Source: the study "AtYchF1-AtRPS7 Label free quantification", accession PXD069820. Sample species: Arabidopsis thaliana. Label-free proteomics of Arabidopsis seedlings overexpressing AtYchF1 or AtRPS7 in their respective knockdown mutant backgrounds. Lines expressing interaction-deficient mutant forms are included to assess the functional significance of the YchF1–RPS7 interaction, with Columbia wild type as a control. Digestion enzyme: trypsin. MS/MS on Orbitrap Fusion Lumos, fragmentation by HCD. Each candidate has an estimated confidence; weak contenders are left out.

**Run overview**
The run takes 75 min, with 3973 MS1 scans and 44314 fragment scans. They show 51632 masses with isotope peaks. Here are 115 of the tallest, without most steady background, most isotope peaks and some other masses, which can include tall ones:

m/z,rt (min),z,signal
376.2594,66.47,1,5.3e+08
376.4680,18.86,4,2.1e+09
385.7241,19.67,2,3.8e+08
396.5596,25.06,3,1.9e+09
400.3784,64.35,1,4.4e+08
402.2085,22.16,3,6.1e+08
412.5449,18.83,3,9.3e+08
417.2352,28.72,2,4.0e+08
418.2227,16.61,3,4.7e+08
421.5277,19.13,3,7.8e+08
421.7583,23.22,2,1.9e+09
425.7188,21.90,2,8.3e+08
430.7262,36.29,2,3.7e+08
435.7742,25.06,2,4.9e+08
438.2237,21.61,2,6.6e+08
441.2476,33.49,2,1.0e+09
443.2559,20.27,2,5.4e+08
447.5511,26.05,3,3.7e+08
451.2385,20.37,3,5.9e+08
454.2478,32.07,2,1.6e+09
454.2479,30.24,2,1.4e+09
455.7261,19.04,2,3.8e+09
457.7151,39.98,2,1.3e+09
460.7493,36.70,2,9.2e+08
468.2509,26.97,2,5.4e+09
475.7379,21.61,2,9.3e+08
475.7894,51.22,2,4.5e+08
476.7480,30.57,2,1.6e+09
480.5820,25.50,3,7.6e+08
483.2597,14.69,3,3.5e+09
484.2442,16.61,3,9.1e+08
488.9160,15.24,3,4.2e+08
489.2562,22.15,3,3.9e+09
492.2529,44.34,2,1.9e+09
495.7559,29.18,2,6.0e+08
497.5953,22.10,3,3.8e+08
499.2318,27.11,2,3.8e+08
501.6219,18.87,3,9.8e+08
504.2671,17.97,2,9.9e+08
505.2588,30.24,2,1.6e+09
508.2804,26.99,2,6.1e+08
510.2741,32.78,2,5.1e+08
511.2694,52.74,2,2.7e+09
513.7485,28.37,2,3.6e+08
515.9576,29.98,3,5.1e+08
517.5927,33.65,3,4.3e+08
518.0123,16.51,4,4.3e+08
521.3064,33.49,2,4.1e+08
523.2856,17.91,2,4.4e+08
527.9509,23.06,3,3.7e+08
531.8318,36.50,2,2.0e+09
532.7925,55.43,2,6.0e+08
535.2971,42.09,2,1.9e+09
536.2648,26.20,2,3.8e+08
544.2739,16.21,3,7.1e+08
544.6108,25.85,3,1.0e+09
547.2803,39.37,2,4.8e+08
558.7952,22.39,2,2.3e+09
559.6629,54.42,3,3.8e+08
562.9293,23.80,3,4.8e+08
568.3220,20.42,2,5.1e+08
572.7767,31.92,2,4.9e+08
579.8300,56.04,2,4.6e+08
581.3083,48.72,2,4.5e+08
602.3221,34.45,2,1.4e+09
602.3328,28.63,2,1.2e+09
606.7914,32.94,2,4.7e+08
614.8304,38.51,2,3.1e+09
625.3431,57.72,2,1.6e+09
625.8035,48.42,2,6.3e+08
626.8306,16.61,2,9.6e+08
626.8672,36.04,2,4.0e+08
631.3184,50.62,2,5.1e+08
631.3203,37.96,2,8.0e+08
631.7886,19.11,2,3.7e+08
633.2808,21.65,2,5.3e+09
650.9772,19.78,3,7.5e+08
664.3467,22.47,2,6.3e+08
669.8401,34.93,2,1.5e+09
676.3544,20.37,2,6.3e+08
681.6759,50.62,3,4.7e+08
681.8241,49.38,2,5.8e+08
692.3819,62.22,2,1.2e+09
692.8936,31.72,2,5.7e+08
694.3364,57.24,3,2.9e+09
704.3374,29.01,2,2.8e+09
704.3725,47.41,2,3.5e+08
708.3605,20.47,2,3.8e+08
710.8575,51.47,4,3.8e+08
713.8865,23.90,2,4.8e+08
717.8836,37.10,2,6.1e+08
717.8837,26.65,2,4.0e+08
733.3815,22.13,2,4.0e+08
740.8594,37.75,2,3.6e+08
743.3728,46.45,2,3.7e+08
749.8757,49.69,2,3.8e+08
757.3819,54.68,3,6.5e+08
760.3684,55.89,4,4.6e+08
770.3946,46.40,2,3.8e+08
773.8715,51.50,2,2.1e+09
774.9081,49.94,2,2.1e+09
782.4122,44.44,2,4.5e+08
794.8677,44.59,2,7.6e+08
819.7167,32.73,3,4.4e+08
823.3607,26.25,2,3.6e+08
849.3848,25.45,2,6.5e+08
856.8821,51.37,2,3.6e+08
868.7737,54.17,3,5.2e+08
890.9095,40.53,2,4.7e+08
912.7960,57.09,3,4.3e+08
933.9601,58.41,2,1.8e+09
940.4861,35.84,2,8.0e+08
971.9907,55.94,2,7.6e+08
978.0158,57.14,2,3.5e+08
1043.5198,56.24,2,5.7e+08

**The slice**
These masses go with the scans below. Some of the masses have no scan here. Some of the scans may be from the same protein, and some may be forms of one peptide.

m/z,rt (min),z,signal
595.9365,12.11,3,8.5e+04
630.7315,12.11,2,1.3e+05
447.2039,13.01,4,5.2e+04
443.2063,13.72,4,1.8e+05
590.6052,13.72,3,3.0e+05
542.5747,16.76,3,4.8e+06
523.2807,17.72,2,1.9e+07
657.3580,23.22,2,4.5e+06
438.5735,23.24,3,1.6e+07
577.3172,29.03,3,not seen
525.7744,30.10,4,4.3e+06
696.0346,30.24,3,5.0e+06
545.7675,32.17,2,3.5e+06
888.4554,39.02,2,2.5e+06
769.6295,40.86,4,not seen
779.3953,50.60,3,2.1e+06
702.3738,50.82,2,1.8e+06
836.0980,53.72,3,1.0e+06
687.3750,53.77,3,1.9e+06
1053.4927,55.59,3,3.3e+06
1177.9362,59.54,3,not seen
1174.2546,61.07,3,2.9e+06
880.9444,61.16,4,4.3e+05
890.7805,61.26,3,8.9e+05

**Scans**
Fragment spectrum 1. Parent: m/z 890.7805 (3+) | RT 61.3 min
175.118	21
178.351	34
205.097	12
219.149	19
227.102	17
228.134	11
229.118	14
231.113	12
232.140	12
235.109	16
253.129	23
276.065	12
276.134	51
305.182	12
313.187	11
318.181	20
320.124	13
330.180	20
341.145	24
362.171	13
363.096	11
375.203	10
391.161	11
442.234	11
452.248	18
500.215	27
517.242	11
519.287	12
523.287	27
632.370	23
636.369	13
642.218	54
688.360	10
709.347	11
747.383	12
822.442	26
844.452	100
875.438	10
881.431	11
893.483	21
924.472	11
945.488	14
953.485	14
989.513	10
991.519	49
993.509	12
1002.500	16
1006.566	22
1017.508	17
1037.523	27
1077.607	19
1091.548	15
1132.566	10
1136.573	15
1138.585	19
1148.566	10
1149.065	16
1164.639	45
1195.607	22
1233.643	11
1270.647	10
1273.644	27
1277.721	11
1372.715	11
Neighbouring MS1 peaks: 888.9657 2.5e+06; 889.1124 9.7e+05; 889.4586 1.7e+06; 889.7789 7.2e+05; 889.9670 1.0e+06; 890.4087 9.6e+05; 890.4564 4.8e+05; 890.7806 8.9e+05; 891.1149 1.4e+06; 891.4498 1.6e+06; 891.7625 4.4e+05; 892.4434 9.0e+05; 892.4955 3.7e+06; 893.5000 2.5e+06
Call: GAFVDFGAFTDGLVHVSQLSDNFVK [very likely, 90%]
Protein: Polyprotein of EF-Ts, chloroplastic (PETs, Q9SZD6)
Annotated peaks: 276.134: b3; 375.203: b4; 709.347: y6; 822.442: y7; 953.485: y17(2+); 1017.508: y19(2+); 1037.523: y9; 1136.573: y10; 1148.566: y21(2+); 1149.065: y21(2+) M+1; 1273.644: y11; 1372.715: y12

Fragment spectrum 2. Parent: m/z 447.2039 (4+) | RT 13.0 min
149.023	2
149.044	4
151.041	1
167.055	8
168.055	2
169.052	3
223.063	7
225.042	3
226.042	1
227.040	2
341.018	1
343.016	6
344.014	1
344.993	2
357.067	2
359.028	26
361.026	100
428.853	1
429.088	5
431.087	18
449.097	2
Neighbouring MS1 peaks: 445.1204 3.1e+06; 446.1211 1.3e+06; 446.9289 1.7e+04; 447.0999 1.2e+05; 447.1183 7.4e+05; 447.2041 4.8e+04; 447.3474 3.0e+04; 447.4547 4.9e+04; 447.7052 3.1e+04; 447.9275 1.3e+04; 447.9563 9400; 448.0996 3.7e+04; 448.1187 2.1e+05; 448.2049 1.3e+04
Call: QLREETGAGM[Oxidation]M[Oxidation]DC[Carbamidomethyl]KK [toss-up, 60%]
Protein: Polyprotein of EF-Ts, chloroplastic (PETs, Q9SZD6), if the peptide is right
Annotated peaks: nothing assigned

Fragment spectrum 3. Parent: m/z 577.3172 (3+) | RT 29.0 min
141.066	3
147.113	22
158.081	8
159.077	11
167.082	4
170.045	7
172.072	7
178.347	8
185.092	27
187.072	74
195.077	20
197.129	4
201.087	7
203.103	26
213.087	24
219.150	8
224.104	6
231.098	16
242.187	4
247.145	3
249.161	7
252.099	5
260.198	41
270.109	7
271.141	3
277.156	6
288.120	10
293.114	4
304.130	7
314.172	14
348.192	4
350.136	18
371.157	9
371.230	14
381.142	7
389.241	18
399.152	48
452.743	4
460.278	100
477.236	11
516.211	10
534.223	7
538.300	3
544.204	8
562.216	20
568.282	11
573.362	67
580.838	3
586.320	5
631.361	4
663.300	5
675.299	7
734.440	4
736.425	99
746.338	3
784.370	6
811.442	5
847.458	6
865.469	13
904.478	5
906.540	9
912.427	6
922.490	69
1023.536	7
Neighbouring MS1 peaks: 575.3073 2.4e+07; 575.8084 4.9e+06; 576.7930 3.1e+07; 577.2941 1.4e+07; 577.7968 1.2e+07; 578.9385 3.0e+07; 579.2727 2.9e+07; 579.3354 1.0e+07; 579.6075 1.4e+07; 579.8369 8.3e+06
Call: not identified
Several fragments fit a peptide of similar m/z: ETGEYIAELK, charge 2, m/z 576.79; its peaks: 147.113: y1; 231.098: b2; 260.198: y2; 288.120: b3; 389.241: y3; 460.278: y4; 573.362: y5; 736.425: y6; 865.469: y7; 922.490: y8; 1023.536: y9

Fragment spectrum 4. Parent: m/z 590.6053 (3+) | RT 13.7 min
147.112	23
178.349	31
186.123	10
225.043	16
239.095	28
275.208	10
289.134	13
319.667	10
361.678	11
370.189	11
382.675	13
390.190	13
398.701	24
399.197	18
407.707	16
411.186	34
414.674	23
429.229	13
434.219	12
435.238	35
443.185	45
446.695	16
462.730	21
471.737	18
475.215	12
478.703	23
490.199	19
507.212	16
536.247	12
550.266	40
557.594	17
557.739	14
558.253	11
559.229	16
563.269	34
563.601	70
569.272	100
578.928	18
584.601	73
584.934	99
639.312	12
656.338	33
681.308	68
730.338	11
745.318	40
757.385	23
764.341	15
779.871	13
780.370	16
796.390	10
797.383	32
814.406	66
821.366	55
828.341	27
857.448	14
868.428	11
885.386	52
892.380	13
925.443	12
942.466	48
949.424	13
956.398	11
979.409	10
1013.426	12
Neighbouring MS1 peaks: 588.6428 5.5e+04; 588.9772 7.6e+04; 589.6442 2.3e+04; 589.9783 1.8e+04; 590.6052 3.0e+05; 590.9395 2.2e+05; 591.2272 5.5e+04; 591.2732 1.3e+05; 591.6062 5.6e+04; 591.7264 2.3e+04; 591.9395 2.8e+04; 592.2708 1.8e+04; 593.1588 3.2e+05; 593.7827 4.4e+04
Call: QLREETGAGM[Oxidation]MDC[Carbamidomethyl]KK [very likely, 85%]; or QLREETGAGMM[Oxidation]DC[Carbamidomethyl]KK [long shot, 10%]
Protein: Polyprotein of EF-Ts, chloroplastic (PETs, Q9SZD6)
Annotated peaks for the first candidate: 147.112: y1; 275.208: y2; 289.134: C[Carbamidomethyl]K internal; 319.667: b5-H2O(2+); 370.189: b6-H2O(2+); 382.675: y6-CH4SO(2+); 398.701: b7-H2O(2+); 399.197: b7-NH3(2+); 407.707: b7(2+); 411.186: y7-CH4SO(2+); 414.674: y6(2+); 434.219: b8-H2O(2+); 435.238: y3; 443.185: y7(2+); 462.730: b9-H2O(2+); 471.737: b9(2+); 475.215: y9-CH4SO(2+); 478.703: y8(2+); 507.212: y9(2+); 536.247: b10-H2O(2+); 550.266: y4; 557.739: y10(2+); 569.272: p-CH4SO(3+); 584.601: p-H2O(3+); 584.934: p-NH3(3+); 639.312: b5-NH3; 656.338: b5; 681.308: y5; 757.385: b6; 764.341: y6-CH4SO; 796.390: b7-H2O; 797.383: b7-NH3; 814.406: b7; 821.366: y7-CH4SO; 828.341: y6; 925.443: b9-NH3; 942.466: b9; 949.424: y9-CH4SO; 956.398: y8; 1013.426: y9

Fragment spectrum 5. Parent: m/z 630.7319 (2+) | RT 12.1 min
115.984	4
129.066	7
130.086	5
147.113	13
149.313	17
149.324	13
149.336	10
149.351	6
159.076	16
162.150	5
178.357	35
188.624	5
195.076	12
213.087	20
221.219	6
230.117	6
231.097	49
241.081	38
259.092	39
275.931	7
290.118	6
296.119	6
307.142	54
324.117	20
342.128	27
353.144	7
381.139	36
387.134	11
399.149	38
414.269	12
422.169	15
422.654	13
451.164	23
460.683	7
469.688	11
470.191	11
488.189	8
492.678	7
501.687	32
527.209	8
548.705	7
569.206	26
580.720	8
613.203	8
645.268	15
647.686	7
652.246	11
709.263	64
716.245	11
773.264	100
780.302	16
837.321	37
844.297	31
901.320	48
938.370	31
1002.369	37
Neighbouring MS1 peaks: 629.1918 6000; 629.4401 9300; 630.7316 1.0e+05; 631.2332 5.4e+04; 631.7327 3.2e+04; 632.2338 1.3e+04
Call: EETGAGM[Oxidation]M[Oxidation]DC[Carbamidomethyl]K [near certain, 99%]
Protein: Polyprotein of EF-Ts, chloroplastic (PETs, Q9SZD6)
Annotated peaks: 129.066: GA internal; 130.086: y1-NH3; 147.113: y1; 159.076: TG internal; 231.097: a2; 241.081: b2-H2O; 259.092: b2; 290.118: y2-NH3; 307.142: y2; 342.128: b3-H2O; 387.134: y6(2+); 399.149: b4-H2O; 422.169: y3; 422.654: y7(2+); 451.164: y8(2+); 469.688: y9-CH4SO(2+); 470.191: b5-H2O; 492.678: y9-H2O(2+); 501.687: y9(2+); 527.209: b6-H2O; 569.206: y4; 652.246: y5-CH4SO; 709.263: y6-CH4SO; 716.245: y5; 773.264: y6; 780.302: y7-CH4SO; 837.321: y8-CH4SO; 844.297: y7; 901.320: y8; 938.370: y9-CH4SO; 1002.369: y9

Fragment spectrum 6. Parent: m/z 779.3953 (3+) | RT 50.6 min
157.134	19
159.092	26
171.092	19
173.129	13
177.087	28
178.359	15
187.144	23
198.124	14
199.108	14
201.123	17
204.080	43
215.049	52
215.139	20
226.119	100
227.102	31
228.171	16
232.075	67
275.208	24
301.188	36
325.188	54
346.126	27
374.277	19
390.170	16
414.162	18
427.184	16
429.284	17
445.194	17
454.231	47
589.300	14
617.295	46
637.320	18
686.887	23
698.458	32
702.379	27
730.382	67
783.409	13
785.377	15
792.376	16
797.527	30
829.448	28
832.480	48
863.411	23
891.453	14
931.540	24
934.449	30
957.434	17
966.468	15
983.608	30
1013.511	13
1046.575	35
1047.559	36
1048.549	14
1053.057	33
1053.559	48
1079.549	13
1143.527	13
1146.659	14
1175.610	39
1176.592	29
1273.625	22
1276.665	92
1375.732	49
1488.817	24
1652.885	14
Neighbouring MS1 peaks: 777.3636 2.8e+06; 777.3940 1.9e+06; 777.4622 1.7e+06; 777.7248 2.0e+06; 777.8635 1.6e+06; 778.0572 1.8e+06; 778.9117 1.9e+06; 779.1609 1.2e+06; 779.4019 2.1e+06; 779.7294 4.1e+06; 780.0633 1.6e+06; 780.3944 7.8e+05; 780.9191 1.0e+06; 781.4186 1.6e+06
Call: AC[Carbamidomethyl]PQVEYLVTEDVSEEIVKK [near certain, 99%]
Protein: Polyprotein of EF-Ts, chloroplastic (PETs, Q9SZD6)
Annotated peaks: 204.080: a2; 232.075: b2; 275.208: y2; 325.188: PQV internal; 346.126: TED internal; 374.277: y3; 445.194: VTED internal; 454.231: PQVE internal; 617.295: PQVEY internal; 730.382: PQVEYL internal; 832.480: y7; 931.540: y8; 1046.575: y9; 1053.057: y18(2+); 1053.559: y18(2+) M+1; 1175.610: y10; 1276.665: y11; 1375.732: y12; 1488.817: y13

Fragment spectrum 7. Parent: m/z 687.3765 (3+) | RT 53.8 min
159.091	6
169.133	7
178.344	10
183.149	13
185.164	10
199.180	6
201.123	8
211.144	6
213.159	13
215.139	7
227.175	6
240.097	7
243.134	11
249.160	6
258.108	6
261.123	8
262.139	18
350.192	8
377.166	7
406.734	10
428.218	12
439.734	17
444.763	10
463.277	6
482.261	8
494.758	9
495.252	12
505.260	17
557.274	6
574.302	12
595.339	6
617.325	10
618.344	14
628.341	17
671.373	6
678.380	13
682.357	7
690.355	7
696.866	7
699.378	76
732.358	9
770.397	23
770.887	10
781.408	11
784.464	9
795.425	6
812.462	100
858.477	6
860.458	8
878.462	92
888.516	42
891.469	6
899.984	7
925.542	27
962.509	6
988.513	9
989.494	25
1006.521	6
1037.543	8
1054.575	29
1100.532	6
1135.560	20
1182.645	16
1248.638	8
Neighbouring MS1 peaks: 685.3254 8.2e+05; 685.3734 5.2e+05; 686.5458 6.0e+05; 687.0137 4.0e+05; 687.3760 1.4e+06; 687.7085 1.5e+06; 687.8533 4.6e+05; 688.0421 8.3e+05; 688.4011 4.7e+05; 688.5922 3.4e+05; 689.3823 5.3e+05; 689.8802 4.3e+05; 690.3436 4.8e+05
Call: [Carbamyl]-RLDSLALLEQPYIKDDK [likely, 65%]
Protein: Polyprotein of EF-Ts, chloroplastic (PETs, Q9SZD6), if the peptide is right
Annotated peaks: 199.180: LL-CO internal; 201.123: SL internal; 215.139: LE-CO internal; 227.175: LL internal; 240.097: EQ-H2O internal; 243.134: LE internal; 258.108: EQ internal; 261.123: PY internal; 262.139: y2; 350.192: b6(2+); 377.166: y3; 406.734: b7(2+); 439.734: y7(2+); 463.277: b8(2+); 494.758: y8-H2O(2+); 495.252: y8-NH3(2+); 505.260: y4; 617.325: PYIKD internal; 618.344: y5; 628.341: b5; 699.378: b6; 732.358: PYIKDD internal; 781.408: y6; 784.464: a7; 812.462: b7; 878.462: y7; 891.469: b15-NH3(2+); 899.984: b15(2+); 925.542: b8; 988.513: y8-H2O; 989.494: y8-NH3; 1006.521: y8; 1135.560: y9; 1182.645: b10; 1248.638: y10

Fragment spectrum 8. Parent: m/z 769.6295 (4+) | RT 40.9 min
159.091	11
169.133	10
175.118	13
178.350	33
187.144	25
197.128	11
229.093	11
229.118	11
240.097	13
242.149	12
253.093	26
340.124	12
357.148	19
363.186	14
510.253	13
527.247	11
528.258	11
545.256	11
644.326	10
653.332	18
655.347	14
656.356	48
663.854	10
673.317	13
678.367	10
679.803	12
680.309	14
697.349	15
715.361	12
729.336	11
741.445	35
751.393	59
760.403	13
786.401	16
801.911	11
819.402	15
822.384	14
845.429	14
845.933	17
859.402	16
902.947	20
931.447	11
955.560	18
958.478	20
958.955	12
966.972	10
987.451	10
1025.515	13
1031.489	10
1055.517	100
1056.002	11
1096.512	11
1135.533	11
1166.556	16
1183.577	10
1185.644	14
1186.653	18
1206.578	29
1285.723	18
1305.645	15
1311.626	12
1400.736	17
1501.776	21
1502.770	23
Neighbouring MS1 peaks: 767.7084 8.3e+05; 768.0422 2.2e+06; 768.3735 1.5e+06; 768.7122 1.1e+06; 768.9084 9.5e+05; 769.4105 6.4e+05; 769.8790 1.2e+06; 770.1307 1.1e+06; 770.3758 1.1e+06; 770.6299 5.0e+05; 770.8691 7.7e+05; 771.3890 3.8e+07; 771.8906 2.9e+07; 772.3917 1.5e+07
Call: ATGTDVVAAVEEQDSTPVVAEDKETVASEK [very likely, 90%]
Protein: Polyprotein of EF-Ts, chloroplastic (PETs, Q9SZD6)
Annotated peaks: 242.149: VAA internal; 363.186: y3; 527.247: b6-H2O; 545.256: b6; 644.326: b7; 653.332: y12(2+); 697.349: b8-H2O; 715.361: b8; 751.393: y14(2+); 786.401: b9; 801.911: y15(2+); 845.429: y16(2+); 845.933: y16(2+) M+1; 902.947: y17(2+); 958.478: y18-NH3(2+); 966.972: y18(2+); 1031.489: y19(2+); 1135.533: y10; 1206.578: y11; 1305.645: y12; 1501.776: y14; 1502.770: y14 M+1

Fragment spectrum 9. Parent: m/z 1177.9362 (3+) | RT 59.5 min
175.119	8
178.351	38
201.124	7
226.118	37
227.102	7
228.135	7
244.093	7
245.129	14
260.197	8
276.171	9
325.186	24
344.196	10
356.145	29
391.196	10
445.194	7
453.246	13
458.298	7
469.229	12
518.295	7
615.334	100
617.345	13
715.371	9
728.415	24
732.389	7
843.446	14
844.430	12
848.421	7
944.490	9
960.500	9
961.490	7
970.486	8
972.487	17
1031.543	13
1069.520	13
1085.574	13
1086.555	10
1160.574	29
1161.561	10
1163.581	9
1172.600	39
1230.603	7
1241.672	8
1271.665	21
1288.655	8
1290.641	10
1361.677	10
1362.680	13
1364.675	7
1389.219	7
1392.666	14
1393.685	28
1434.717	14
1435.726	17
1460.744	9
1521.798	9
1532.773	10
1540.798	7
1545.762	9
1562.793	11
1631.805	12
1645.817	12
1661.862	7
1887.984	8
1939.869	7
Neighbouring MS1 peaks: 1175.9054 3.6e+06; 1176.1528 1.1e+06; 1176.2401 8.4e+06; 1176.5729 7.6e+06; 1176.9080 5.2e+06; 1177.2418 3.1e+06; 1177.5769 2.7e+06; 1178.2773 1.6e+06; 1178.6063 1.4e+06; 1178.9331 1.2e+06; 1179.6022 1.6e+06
Call: FKELVDDLAMQAVANPQVQYVSIEDIPEEIK [near certain, 99%]
Protein: Polyprotein of EF-Ts, chloroplastic (PETs, Q9SZD6)
Annotated peaks: 201.124: SI internal; 226.118: PQ internal; 227.102: PE internal; 228.135: QV internal; 260.197: y2; 276.171: b2; 325.186: PQV internal; 356.145: PEE internal; 391.196: VQY internal; 445.194: SIED internal; 453.246: PQVQ internal; 469.229: IPEE internal; 518.295: b4; 615.334: y5; 715.371: b6-NH3; 728.415: y6; 732.389: b6; 843.446: y7; 960.500: b8; 972.487: y8; 1031.543: b9; 1085.574: y9; 1172.600: y10; 1271.665: y11; 1290.641: b11; 1361.677: b12; 1362.680: b12 M+1; 1393.685: b25-H2O(2+); 1434.717: y12; 1435.726: y12 M+1; 1460.744: b13; 1545.762: y13-NH3; 1562.793: y13; 1645.817: b15; 1661.862: y14

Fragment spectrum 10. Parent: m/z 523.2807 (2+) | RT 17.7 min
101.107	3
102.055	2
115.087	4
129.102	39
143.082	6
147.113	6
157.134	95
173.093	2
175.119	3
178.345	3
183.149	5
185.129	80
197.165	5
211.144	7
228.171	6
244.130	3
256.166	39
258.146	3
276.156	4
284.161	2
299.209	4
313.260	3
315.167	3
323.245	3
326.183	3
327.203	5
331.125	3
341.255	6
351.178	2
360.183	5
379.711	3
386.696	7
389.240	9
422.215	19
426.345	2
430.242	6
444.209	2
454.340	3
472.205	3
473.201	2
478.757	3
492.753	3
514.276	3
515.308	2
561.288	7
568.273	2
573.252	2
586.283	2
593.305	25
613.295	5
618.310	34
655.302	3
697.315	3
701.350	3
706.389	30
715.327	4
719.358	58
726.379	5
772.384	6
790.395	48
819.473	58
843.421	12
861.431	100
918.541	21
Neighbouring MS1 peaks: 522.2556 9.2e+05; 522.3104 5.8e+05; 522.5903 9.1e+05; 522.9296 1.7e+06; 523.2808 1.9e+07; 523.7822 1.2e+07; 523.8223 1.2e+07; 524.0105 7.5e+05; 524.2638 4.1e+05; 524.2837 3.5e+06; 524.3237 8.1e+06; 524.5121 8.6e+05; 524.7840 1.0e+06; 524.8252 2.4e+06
Call: ALAATGGDLEK [near certain, 99%]
Protein: Polyprotein of EF-Ts, chloroplastic (PETs, Q9SZD6)
Annotated peaks: 101.107: K immonium; 102.055: E immonium; 115.087: AA-CO internal; 129.102: y1-H2O; 143.082: AA internal; 147.113: y1; 157.134: a2; 173.093: AT internal; 185.129: b2; 228.171: a3; 244.130: AAT internal; 256.166: b3; 258.146: y2-H2O; 276.156: y2; 299.209: a4; 327.203: b4; 331.125: TGGD internal; 351.178: y7-H2O(2+); 360.183: y7(2+); 386.696: y8-H2O(2+); 389.240: y3; 422.215: y9-H2O(2+); 478.757: y10-H2O(2+); 514.276: p-H2O(2+); 561.288: y5; 618.310: y6; 701.350: y7-H2O; 719.358: y7; 772.384: y8-H2O; 790.395: y8; 843.421: y9-H2O; 861.431: y9
Probable co-eluting peptide: KVIIYSPAR, charge 2, m/z 523.82; its peaks: 175.119: y1; 341.255: b3; 430.242: y4; 454.340: b4; 593.305: y5; 706.389: y6; 819.473: y7; 918.541: y8

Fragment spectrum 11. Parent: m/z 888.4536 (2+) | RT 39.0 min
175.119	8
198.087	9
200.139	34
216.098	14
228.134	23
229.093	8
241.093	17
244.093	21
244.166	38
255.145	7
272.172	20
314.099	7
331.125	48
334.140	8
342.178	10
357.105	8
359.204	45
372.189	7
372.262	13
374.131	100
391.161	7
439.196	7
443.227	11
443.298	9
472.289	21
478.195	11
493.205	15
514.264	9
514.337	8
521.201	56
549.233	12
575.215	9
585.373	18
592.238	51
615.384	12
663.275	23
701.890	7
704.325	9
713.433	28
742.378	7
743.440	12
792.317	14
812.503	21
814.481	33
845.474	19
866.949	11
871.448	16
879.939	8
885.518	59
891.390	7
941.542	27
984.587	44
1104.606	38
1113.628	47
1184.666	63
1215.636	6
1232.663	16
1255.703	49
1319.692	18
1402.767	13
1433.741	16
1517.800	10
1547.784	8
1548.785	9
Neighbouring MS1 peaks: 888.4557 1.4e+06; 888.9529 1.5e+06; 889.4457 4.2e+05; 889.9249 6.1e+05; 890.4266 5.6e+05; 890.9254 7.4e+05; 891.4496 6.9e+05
Call: [Carbamyl]-SQDFAAEVAAQTAAKPK [very likely, 90%]
Protein: Polyprotein of EF-Ts, chloroplastic (PETs, Q9SZD6)
Annotated peaks: 200.139: AK internal; 216.098: QD-CO internal; 241.093: b2-H2O; 244.093: QD internal; 244.166: y2; 334.140: DFA internal; 357.105: b3-NH3; 372.189: AAQT internal; 372.262: y3; 374.131: b3; 391.161: QDF internal; 443.298: y4; 493.205: a4; 514.337: y5; 521.201: b4; 575.215: b5-NH3; 592.238: b5; 615.384: y6; 663.275: b6; 701.890: y14(2+); 743.440: y7; 792.317: b7; 814.481: y8; 879.939: p-NH3(2+); 885.518: y9; 891.390: b8; 984.587: y10; 1113.628: y11; 1184.666: y12; 1255.703: y13; 1402.767: y14; 1517.800: y15

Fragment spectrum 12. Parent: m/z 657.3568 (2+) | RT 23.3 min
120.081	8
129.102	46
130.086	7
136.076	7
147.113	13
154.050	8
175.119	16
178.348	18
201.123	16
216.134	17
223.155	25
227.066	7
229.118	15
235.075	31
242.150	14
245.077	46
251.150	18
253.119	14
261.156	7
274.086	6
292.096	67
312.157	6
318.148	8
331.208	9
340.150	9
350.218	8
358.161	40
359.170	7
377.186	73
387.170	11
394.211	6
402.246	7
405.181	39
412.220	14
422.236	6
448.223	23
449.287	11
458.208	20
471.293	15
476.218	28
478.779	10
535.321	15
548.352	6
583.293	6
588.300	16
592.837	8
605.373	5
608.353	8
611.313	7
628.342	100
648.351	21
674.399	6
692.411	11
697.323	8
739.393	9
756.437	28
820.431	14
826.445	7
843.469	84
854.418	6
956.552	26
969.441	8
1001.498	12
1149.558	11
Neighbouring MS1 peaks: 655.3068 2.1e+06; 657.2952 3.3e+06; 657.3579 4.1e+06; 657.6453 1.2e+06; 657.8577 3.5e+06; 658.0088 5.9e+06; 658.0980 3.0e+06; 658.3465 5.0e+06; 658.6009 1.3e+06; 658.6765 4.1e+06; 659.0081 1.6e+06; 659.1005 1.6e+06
Call: EDLLSKPENIR [near certain, 99%]
Protein: Polyprotein of EF-Ts, chloroplastic (PETs, Q9SZD6)
Annotated peaks: 175.119: y1; 227.066: b2-H2O; 245.077: b2; 340.150: b3-H2O; 358.161: b3; 402.246: y3; 422.236: y7(2+); 448.223: b8-NH3(2+); 478.779: y8(2+); 535.321: y9(2+); 592.837: y10(2+); 611.313: y5-NH3; 628.342: y5; 648.351: p-H2O(2+); 756.437: y6; 826.445: y7-NH3; 843.469: y7; 956.552: y8
Probable co-eluting peptide: HIVVVGSMGGTNPDHPLNK, charge 3, m/z 658.01; its peaks: 147.113: y1; 251.150: b2; 261.156: y2; 350.218: b3; 449.287: b4; 471.293: y4; 548.352: b5; 605.373: b6; 608.353: y5; 692.411: b7; 820.431: y7; 1149.558: y11

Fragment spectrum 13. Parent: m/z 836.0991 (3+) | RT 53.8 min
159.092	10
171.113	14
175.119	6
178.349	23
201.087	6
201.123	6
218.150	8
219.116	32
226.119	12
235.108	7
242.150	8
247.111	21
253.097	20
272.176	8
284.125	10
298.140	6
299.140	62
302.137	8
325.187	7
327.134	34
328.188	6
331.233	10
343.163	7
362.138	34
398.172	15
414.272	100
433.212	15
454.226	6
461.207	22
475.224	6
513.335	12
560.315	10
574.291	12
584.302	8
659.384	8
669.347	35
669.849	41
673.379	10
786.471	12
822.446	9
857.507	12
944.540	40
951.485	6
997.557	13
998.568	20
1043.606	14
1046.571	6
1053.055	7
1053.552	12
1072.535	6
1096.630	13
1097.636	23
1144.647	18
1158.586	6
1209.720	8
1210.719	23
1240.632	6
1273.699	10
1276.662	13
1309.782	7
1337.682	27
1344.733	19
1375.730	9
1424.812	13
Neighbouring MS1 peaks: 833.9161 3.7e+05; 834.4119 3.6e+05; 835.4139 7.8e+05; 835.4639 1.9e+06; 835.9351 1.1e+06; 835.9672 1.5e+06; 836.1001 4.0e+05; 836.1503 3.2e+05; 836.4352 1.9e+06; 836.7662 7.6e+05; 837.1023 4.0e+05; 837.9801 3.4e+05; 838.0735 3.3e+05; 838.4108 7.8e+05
Relative to scan 6, the neutral mass is about 170.11 Da heavier. Recurring here: that scan's y9, y11, y12 and y18(2+).
Call: VAAC[Carbamidomethyl]PQVEYLVTEDVSEEIVKK [very likely, 85%]
Protein: Polyprotein of EF-Ts, chloroplastic (PETs, Q9SZD6)
Annotated peaks: 171.113: b2; 242.150: b3; 1046.571: y9; 1053.055: y18(2+); 1053.552: y18(2+) M+1; 1158.586: y10-NH3; 1276.662: y11; 1375.730: y12

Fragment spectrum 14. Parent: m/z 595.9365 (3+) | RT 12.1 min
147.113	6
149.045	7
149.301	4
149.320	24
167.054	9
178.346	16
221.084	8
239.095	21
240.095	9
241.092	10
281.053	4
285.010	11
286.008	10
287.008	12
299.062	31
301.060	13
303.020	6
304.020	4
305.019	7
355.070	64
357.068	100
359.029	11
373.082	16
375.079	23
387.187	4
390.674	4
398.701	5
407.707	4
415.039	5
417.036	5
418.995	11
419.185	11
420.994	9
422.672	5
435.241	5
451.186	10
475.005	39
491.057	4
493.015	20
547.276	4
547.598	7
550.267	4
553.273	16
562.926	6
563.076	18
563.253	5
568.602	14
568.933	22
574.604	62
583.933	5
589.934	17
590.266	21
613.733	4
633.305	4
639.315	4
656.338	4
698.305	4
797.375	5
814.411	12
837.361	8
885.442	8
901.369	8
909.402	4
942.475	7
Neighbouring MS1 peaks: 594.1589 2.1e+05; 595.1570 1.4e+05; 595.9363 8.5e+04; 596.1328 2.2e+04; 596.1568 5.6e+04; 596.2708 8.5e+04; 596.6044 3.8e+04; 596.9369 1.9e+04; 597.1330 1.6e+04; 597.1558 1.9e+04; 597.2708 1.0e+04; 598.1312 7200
Compared with scan 4, the neutral mass is about 15.99 Da heavier. The peaks in common include scan 4's b5, b7, b7(2+), b9, y1, y3 and y4. Moved by the same mass, divided by the ion's charge: scan 4's y6(2+) to 422.672, y7(2+) to 451.186.
Call: QLREETGAGM[Oxidation]M[Oxidation]DC[Carbamidomethyl]KK [very likely, 90%]
Protein: Polyprotein of EF-Ts, chloroplastic (PETs, Q9SZD6)
Annotated peaks: 147.113: y1; 390.674: y6-CH4SO(2+); 398.701: b7-H2O(2+); 407.707: b7(2+); 419.185: y7-CH4SO(2+); 422.672: y6(2+); 435.241: y3; 451.186: y7(2+); 550.267: y4; 574.604: p-CH4SO(3+); 589.934: p-H2O(3+); 590.266: p-NH3(3+); 633.305: y5-CH4SO; 639.315: b5-NH3; 656.338: b5; 797.375: b7-NH3; 814.411: b7; 837.361: y7-CH4SO; 885.442: b8; 901.369: y7; 942.475: b9

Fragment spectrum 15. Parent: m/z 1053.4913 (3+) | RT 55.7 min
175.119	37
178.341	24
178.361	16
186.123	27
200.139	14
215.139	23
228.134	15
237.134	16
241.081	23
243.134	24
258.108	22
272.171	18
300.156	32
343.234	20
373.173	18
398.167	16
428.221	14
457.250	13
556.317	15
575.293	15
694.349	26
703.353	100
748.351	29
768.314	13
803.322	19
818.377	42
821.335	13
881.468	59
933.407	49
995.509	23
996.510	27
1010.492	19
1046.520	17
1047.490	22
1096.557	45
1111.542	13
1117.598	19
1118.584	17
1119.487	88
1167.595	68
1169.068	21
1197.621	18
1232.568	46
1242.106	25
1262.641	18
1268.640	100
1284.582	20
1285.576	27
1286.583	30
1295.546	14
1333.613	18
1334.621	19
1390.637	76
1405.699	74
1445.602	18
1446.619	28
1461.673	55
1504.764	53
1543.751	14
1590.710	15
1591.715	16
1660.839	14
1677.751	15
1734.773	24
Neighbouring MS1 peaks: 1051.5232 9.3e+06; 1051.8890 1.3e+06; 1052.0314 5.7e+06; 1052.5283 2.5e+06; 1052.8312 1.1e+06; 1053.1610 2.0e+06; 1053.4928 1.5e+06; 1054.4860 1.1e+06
Call: EEDDGKFDETTTQGVVHTATNPFMLAFR with an M+2 precursor [likely, 65%]; or EEDDGKFDETTTQ[Deamidated]GVVHTATNPFMLAFR with an M+1 precursor [long shot, 25%]
Protein: Polyprotein of EF-Ts, chloroplastic (PETs, Q9SZD6)
Annotated peaks for the first candidate: 175.119: y1; 241.081: b2-H2O; 575.293: y10-H2O(2+); 694.349: y12-H2O(2+); 703.353: y12(2+); 768.314: b14-H2O(2+); 803.322: b7-H2O; 821.335: b7; 881.468: y7; 995.509: y8; 996.510: y8 M+1; 1096.557: y9; 1167.595: y10; 1242.106: y22(2+); 1268.640: y11; 1405.699: y12; 1504.764: y13

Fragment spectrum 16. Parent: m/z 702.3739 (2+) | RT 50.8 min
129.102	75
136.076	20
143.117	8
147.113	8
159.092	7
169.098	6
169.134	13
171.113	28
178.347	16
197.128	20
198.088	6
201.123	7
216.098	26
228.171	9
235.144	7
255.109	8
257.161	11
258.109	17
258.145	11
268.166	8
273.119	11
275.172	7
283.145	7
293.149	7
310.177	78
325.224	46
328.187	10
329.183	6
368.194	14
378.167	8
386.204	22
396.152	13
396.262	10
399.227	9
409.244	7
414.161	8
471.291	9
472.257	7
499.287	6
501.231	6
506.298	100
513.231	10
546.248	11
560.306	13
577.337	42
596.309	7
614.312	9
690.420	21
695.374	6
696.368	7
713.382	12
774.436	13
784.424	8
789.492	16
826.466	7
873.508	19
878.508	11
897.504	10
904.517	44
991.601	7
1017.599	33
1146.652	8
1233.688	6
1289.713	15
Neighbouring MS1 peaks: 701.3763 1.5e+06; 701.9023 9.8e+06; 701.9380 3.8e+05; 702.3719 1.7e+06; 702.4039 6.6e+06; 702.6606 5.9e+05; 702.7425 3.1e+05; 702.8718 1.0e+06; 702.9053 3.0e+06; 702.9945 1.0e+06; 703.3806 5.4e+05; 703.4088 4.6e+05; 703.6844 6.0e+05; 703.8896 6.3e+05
Call: [Carbamyl]-DVSSVVTIGQEVK [long shot, 35%]
Protein: Polyprotein of EF-Ts, chloroplastic (PETs, Q9SZD6), if the peptide is right
Annotated peaks: 129.102: y1-H2O; 147.113: y1; 228.171: y2-H2O; 258.109: b2; 414.161: b4-H2O; 513.231: b5-H2O; 560.306: y5; 774.436: y7; 873.508: y8; 1146.652: y11

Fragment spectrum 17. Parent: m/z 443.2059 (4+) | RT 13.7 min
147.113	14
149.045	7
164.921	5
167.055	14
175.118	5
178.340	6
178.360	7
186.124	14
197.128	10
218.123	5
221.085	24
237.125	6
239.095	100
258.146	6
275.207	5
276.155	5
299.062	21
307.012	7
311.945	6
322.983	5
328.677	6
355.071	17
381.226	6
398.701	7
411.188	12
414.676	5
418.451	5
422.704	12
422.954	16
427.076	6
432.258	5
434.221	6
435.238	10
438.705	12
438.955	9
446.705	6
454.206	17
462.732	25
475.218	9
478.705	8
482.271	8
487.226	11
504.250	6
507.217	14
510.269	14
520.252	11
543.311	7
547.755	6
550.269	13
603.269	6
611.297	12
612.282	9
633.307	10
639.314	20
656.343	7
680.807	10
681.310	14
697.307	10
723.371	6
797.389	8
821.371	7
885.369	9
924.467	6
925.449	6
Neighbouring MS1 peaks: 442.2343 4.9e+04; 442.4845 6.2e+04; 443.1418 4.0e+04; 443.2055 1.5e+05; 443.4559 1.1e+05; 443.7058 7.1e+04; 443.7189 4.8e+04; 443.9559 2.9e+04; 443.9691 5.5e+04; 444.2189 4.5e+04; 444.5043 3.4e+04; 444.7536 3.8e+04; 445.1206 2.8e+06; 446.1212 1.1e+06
Same neutral mass as scan 4, at another charge and at about the same time. The peaks in common include that scan's y1, y2, y3, y4, y5, y6(2+), y8(2+) and y9(2+).
Call: QLREETGAGM[Oxidation]MDC[Carbamidomethyl]KK [likely, 65%]; or QLREETGAGMM[Oxidation]DC[Carbamidomethyl]KK [long shot, 30%]
Protein: Polyprotein of EF-Ts, chloroplastic (PETs, Q9SZD6)
Annotated peaks for the first candidate: 147.113: y1; 218.123: y3(2+); 275.207: y2; 328.677: b5(2+); 381.226: b3-NH3; 398.701: b7-H2O(2+); 414.676: y6(2+); 434.221: b8-H2O(2+); 435.238: y3; 438.705: p-H2O(4+); 438.955: p-NH3(4+); 446.705: y8-CH4SO(2+); 462.732: b9-H2O(2+); 475.218: y9-CH4SO(2+); 478.705: y8(2+); 507.217: y9(2+); 510.269: b4-NH3; 550.269: y4; 639.314: b5-NH3; 656.343: b5; 681.310: y5; 797.389: b7-NH3; 821.371: y14(2+); 885.369: y7; 924.467: b9-H2O; 925.449: b9-NH3

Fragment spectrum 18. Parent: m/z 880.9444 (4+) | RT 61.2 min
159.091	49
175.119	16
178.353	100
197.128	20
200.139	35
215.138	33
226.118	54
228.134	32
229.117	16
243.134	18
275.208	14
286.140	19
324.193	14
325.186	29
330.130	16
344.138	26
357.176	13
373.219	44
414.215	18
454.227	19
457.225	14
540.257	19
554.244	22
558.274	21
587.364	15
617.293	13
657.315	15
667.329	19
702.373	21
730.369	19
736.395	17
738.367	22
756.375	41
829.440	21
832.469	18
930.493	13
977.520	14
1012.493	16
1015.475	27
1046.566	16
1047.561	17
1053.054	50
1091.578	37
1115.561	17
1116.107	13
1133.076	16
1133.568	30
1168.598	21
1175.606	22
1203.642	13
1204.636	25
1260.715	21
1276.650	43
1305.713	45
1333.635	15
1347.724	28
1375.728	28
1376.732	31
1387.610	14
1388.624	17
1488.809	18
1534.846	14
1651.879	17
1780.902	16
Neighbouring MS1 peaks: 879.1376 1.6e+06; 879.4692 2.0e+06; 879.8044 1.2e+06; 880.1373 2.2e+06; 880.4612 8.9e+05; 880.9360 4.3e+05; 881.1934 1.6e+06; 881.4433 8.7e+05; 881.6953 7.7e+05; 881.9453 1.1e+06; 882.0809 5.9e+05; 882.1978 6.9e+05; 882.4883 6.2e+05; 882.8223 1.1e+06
Relative to scan 13, the neutral mass is about 1014.47 Da heavier. Recurring here: scan 13's y9, y11, y12 and y18(2+).
Call: ELVDDLAMQVAAC[Carbamidomethyl]PQVEYLVTEDVSEEIVKK [near certain, 99%]
Protein: Polyprotein of EF-Ts, chloroplastic (PETs, Q9SZD6)
Annotated peaks: 215.138: a2; 243.134: b2; 275.208: y2; 324.193: b3-H2O; 325.186: PQV internal; 330.130: VDD internal; 357.176: QVE internal; 373.219: y6(2+); 454.227: PQVE internal; 457.225: b4; 554.244: b5-H2O; 617.293: PQVEY internal; 667.329: b6-H2O; 702.373: y18(3+); 736.395: y13-NH3(2+); 738.367: b7-H2O; 756.375: b7; 832.469: y7; 1015.475: b9; 1046.566: y9; 1047.561: y9 M+1; 1053.054: y18(2+); 1133.076: y19(2+); 1133.568: y19(2+) M+1; 1168.598: y20(2+); 1175.606: y10; 1276.650: y11; 1375.728: y12; 1376.732: y12 M+1; 1488.809: y13; 1651.879: y14; 1780.902: y15

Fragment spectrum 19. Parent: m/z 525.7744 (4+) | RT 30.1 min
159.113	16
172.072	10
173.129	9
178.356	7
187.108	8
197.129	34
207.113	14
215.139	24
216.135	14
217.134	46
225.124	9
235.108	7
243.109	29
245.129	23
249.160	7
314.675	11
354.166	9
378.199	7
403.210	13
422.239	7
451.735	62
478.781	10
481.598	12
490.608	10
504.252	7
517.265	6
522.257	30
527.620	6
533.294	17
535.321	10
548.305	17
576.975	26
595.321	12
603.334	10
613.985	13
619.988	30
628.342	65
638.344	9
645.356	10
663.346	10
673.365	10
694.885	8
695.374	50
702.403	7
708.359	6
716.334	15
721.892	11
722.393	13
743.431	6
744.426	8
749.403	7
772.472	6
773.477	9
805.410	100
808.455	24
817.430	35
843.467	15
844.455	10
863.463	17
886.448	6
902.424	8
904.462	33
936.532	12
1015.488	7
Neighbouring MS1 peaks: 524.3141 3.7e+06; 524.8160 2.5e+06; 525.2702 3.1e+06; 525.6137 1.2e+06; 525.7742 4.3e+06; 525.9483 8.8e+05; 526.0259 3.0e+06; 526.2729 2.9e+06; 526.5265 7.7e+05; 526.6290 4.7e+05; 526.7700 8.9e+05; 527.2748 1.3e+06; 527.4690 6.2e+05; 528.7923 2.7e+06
Compared with scan 12, the neutral mass is about 786.37 Da heavier. The peaks in common include that scan's y5, y7, y7(2+), y8(2+) and y9(2+).
Call: EIEMQREDLLSKPENIR [near certain, 99%]
Protein: Polyprotein of EF-Ts, chloroplastic (PETs, Q9SZD6)
Annotated peaks: 215.139: a2; 225.124: b2-H2O; 314.675: y5(2+); 354.166: b3-H2O; 422.239: y7(2+); 478.781: y8(2+); 490.608: y12(3+); 533.294: y13(3+); 535.321: y9(2+); 576.975: y14(3+); 619.988: y15(3+); 628.342: y5; 843.467: y7
Probable co-eluting peptide: FSDVDEVIK, charge 2, m/z 526.27; its peaks: 235.108: b2; 603.334: y5; 702.403: y6; 817.430: y7; 904.462: y8

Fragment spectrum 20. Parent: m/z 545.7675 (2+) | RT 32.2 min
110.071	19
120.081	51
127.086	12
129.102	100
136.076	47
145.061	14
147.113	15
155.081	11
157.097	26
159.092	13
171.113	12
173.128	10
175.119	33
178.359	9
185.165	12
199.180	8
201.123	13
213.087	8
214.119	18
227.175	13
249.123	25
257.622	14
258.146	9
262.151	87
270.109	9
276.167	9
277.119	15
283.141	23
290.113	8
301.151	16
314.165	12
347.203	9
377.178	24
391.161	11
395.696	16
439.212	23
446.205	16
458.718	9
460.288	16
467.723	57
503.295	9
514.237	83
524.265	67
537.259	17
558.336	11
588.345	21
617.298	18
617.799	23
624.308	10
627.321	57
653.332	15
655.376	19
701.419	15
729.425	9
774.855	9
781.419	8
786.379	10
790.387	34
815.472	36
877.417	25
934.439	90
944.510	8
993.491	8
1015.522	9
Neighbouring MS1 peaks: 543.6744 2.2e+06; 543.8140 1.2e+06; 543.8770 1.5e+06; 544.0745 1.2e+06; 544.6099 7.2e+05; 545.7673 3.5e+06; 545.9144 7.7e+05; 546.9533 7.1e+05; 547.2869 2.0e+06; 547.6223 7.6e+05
Call: [Carbamyl]-IGSYIHDSR [very likely, 90%]
Protein: Polyprotein of EF-Ts, chloroplastic (PETs, Q9SZD6)
Annotated peaks: 110.071: H immonium; 129.102: a1; 136.076: Y immonium; 145.061: GS internal; 157.097: b1; 175.119: y1; 214.119: b2; 257.622: y4(2+); 262.151: y2; 283.141: b3-H2O; 301.151: b3; 314.165: y5(2+); 377.178: y3; 395.696: y6(2+); 439.212: y7(2+); 446.205: b4-H2O; 467.723: y8(2+); 514.237: y4; 537.259: p-NH3(2+); 627.321: y5; 790.387: y6; 877.417: y7; 934.439: y8

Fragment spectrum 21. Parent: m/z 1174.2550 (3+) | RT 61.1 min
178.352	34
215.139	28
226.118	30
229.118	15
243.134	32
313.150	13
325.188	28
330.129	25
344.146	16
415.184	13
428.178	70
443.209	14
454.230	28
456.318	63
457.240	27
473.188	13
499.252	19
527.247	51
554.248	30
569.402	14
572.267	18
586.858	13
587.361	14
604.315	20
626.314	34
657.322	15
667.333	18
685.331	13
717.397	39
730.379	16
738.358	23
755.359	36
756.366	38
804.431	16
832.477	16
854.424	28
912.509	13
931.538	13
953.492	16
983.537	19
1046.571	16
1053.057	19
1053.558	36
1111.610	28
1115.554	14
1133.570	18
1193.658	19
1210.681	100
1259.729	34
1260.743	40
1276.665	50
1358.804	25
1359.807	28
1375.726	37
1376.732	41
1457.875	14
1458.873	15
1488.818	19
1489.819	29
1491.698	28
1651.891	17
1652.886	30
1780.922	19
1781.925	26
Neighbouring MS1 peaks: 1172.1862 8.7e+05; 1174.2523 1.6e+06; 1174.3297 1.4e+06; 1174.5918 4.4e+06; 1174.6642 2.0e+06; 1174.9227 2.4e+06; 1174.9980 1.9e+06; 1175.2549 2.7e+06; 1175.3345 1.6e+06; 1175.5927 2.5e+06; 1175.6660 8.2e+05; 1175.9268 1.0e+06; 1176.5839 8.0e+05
The same neutral mass as scan 18, at another charge and at about the same time. The peaks in common include scan 18's y7, y9, y11, y12, y13, y14, y15 and y18(2+).
Call: ELVDDLAMQVAAC[Carbamidomethyl]PQVEYLVTEDVSEEIVKK [very likely, 90%]
Protein: Polyprotein of EF-Ts, chloroplastic (PETs, Q9SZD6)
Annotated peaks: 215.139: a2; 243.134: b2; 325.188: PQV internal; 330.129: VDD internal; 344.146: DDL internal; 415.184: DDLA internal; 454.230: PQVE internal; 554.248: b5-H2O; 667.333: b6-H2O; 685.331: b6; 730.379: PQVEYL internal; 738.358: b7-H2O; 756.366: b7; 832.477: y7; 931.538: y8; 1046.571: y9; 1053.057: y18(2+); 1053.558: y18(2+) M+1; 1276.665: y11; 1375.726: y12; 1376.732: y12 M+1; 1488.818: y13; 1489.819: y13 M+1; 1651.891: y14; 1652.886: y14 M+1; 1780.922: y15; 1781.925: y15 M+1
Probable co-eluting peptide: KIVNTLNEAQVPSQDVVEVVVSPPYVFLPLVK, charge 3, m/z 1174.33; its peaks: 456.318: y4; 569.402: y5; 912.509: b8; 1111.610: b10; 1210.681: b11; 1358.804: y12; 1457.875: y13

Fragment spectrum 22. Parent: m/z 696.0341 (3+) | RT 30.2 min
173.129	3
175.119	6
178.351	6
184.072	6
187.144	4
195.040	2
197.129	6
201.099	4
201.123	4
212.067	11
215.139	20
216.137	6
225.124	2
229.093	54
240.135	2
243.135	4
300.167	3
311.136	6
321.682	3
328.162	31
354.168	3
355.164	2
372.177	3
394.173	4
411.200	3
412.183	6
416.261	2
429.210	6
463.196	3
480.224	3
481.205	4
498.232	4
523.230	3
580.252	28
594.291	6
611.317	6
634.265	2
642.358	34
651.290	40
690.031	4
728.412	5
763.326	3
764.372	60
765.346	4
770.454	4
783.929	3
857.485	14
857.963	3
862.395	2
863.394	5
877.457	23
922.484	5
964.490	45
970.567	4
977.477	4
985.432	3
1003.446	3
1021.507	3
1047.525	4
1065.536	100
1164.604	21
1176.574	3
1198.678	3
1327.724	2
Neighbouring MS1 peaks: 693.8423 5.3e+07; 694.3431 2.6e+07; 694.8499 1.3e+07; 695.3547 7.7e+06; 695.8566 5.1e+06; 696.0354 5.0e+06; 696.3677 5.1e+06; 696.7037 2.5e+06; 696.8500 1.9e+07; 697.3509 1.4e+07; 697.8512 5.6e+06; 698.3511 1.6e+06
Call: EIEMQKEDLLSKPEQIR [near certain, 99%]
Protein: Polyprotein of EF-Ts, chloroplastic (PETs, Q9SZD6)
Annotated peaks: 175.119: y1; 215.139: a2; 225.124: b2-H2O; 243.135: b2; 321.682: y5(2+); 354.168: b3-H2O; 372.177: b3; 416.261: y3; 642.358: y5; 690.031: p-H2O(3+); 728.412: y12(2+); 770.454: y6; 783.929: y13-NH3(2+); 857.485: y7; 857.963: y14(2+); 922.484: y15(2+); 970.567: y8; 985.432: b8-H2O; 1003.446: b8; 1198.678: y10; 1327.724: y11
Probable co-eluting peptide: NNVTSIIAGC[Carbamidomethyl]TSR, charge 2, m/z 696.85; its peaks: 229.093: b2; 328.162: b3; 429.210: b4; 523.230: y4; 580.252: y5; 651.290: y6; 764.372: y7; 877.457: y8; 964.490: y9; 1065.536: y10; 1164.604: y11

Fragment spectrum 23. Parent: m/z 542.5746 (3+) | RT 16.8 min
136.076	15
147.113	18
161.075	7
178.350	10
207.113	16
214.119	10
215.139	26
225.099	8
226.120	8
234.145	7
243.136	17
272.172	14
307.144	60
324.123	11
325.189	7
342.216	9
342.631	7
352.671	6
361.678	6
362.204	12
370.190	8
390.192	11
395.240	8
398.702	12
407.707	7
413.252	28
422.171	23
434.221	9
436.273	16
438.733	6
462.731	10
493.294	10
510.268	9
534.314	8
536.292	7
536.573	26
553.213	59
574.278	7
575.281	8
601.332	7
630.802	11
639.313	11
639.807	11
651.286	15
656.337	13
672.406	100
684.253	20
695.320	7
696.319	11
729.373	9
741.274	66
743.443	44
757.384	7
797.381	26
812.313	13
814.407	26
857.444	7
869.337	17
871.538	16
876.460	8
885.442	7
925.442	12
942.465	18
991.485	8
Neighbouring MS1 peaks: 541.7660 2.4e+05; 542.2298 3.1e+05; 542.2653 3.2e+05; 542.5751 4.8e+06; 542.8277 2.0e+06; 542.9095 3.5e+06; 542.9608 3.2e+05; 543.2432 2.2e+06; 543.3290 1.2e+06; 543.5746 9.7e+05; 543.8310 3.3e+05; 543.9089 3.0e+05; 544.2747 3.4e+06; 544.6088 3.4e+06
Relative to scan 4, this peptide measures about 144.09 Da lighter. Recurring here: that scan's b5, b6, b7, b7(2+), b9 and y1. Shifted by that mass, divided by the ion's charge: that scan's y6 to 684.253 (y5 here), y6(2+) to 342.631 (y5(2+) here), y8 to 812.313 (y7 here), y9 to 869.337 (y8 here).
Call: QLREETGAGMMDC[Carbamidomethyl]K [near certain, 99%]
Protein: Polyprotein of EF-Ts, chloroplastic (PETs, Q9SZD6)
Annotated peaks: 147.113: y1; 307.144: y2; 342.631: y5(2+); 370.190: b6-H2O(2+); 398.702: b7-H2O(2+); 407.707: b7(2+); 422.171: y3; 434.221: b8-H2O(2+); 462.731: b9-H2O(2+); 510.268: b4-NH3; 536.573: p-H2O(3+); 553.213: y4; 639.313: b5-NH3; 651.286: b12-H2O(2+); 656.337: b5; 684.253: y5; 741.274: y6; 757.384: b6; 797.381: b7-NH3; 812.313: y7; 814.407: b7; 857.444: a8; 869.337: y8; 885.442: b8; 925.442: b9-NH3; 942.465: b9

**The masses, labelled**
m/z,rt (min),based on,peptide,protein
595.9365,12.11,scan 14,QLREETGAGM[Oxidation]M[Oxidation]DC[Carbamidomethyl]KK,PETs
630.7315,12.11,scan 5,EETGAGM[Oxidation]M[Oxidation]DC[Carbamidomethyl]K,PETs
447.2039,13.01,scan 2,QLREETGAGM[Oxidation]M[Oxidation]DC[Carbamidomethyl]KK (uncertain),"PETs, if the peptide is right"
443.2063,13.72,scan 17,QLREETGAGM[Oxidation]MDC[Carbamidomethyl]KK (site uncertain),PETs
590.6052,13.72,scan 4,QLREETGAGM[Oxidation]MDC[Carbamidomethyl]KK (site uncertain),PETs
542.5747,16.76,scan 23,QLREETGAGMMDC[Carbamidomethyl]K,PETs
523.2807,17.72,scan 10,ALAATGGDLEK,PETs
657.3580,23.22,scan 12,EDLLSKPENIR,PETs
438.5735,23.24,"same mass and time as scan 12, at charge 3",EDLLSKPENIR,PETs
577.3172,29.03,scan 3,unknown,-
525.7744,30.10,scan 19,EIEMQREDLLSKPENIR,PETs
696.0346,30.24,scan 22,EIEMQKEDLLSKPEQIR,PETs
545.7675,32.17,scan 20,[Carbamyl]-IGSYIHDSR,PETs
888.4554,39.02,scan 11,[Carbamyl]-SQDFAAEVAAQTAAKPK,PETs
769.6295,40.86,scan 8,ATGTDVVAAVEEQDSTPVVAEDKETVASEK,PETs
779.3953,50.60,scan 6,AC[Carbamidomethyl]PQVEYLVTEDVSEEIVKK,PETs
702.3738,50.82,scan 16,[Carbamyl]-DVSSVVTIGQEVK (only a guess),"PETs, if the peptide is right"
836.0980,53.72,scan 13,VAAC[Carbamidomethyl]PQVEYLVTEDVSEEIVKK,PETs
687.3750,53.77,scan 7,[Carbamyl]-RLDSLALLEQPYIKDDK (uncertain),"PETs, if the peptide is right"
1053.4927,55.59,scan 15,EEDDGKFDETTTQGVVHTATNPFMLAFR with an M+2 precursor (uncertain),PETs
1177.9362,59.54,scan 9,FKELVDDLAMQAVANPQVQYVSIEDIPEEIK,PETs
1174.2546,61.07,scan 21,ELVDDLAMQVAAC[Carbamidomethyl]PQVEYLVTEDVSEEIVKK,PETs
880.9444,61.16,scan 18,ELVDDLAMQVAAC[Carbamidomethyl]PQVEYLVTEDVSEEIVKK,PETs
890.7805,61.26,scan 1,GAFVDFGAFTDGLVHVSQLSDNFVK,PETs

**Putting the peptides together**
- Scans 1, 4, 5, 6, 8, 9, 10, 11, 12, 13, 14, 15, 17, 18, 19, 20, 21, 22 and 23: 16 peptides of Polyprotein of EF-Ts, chloroplastic (PETs, Q9SZD6). These scans cover residues 74-103, 150-174, 319-346, 526-539, 607-637, 640-656, 719-735, 764-789, 815-823, 843-873 and 878-894 of its 953 residues. Scans 2, 7 and 16 may belong here too.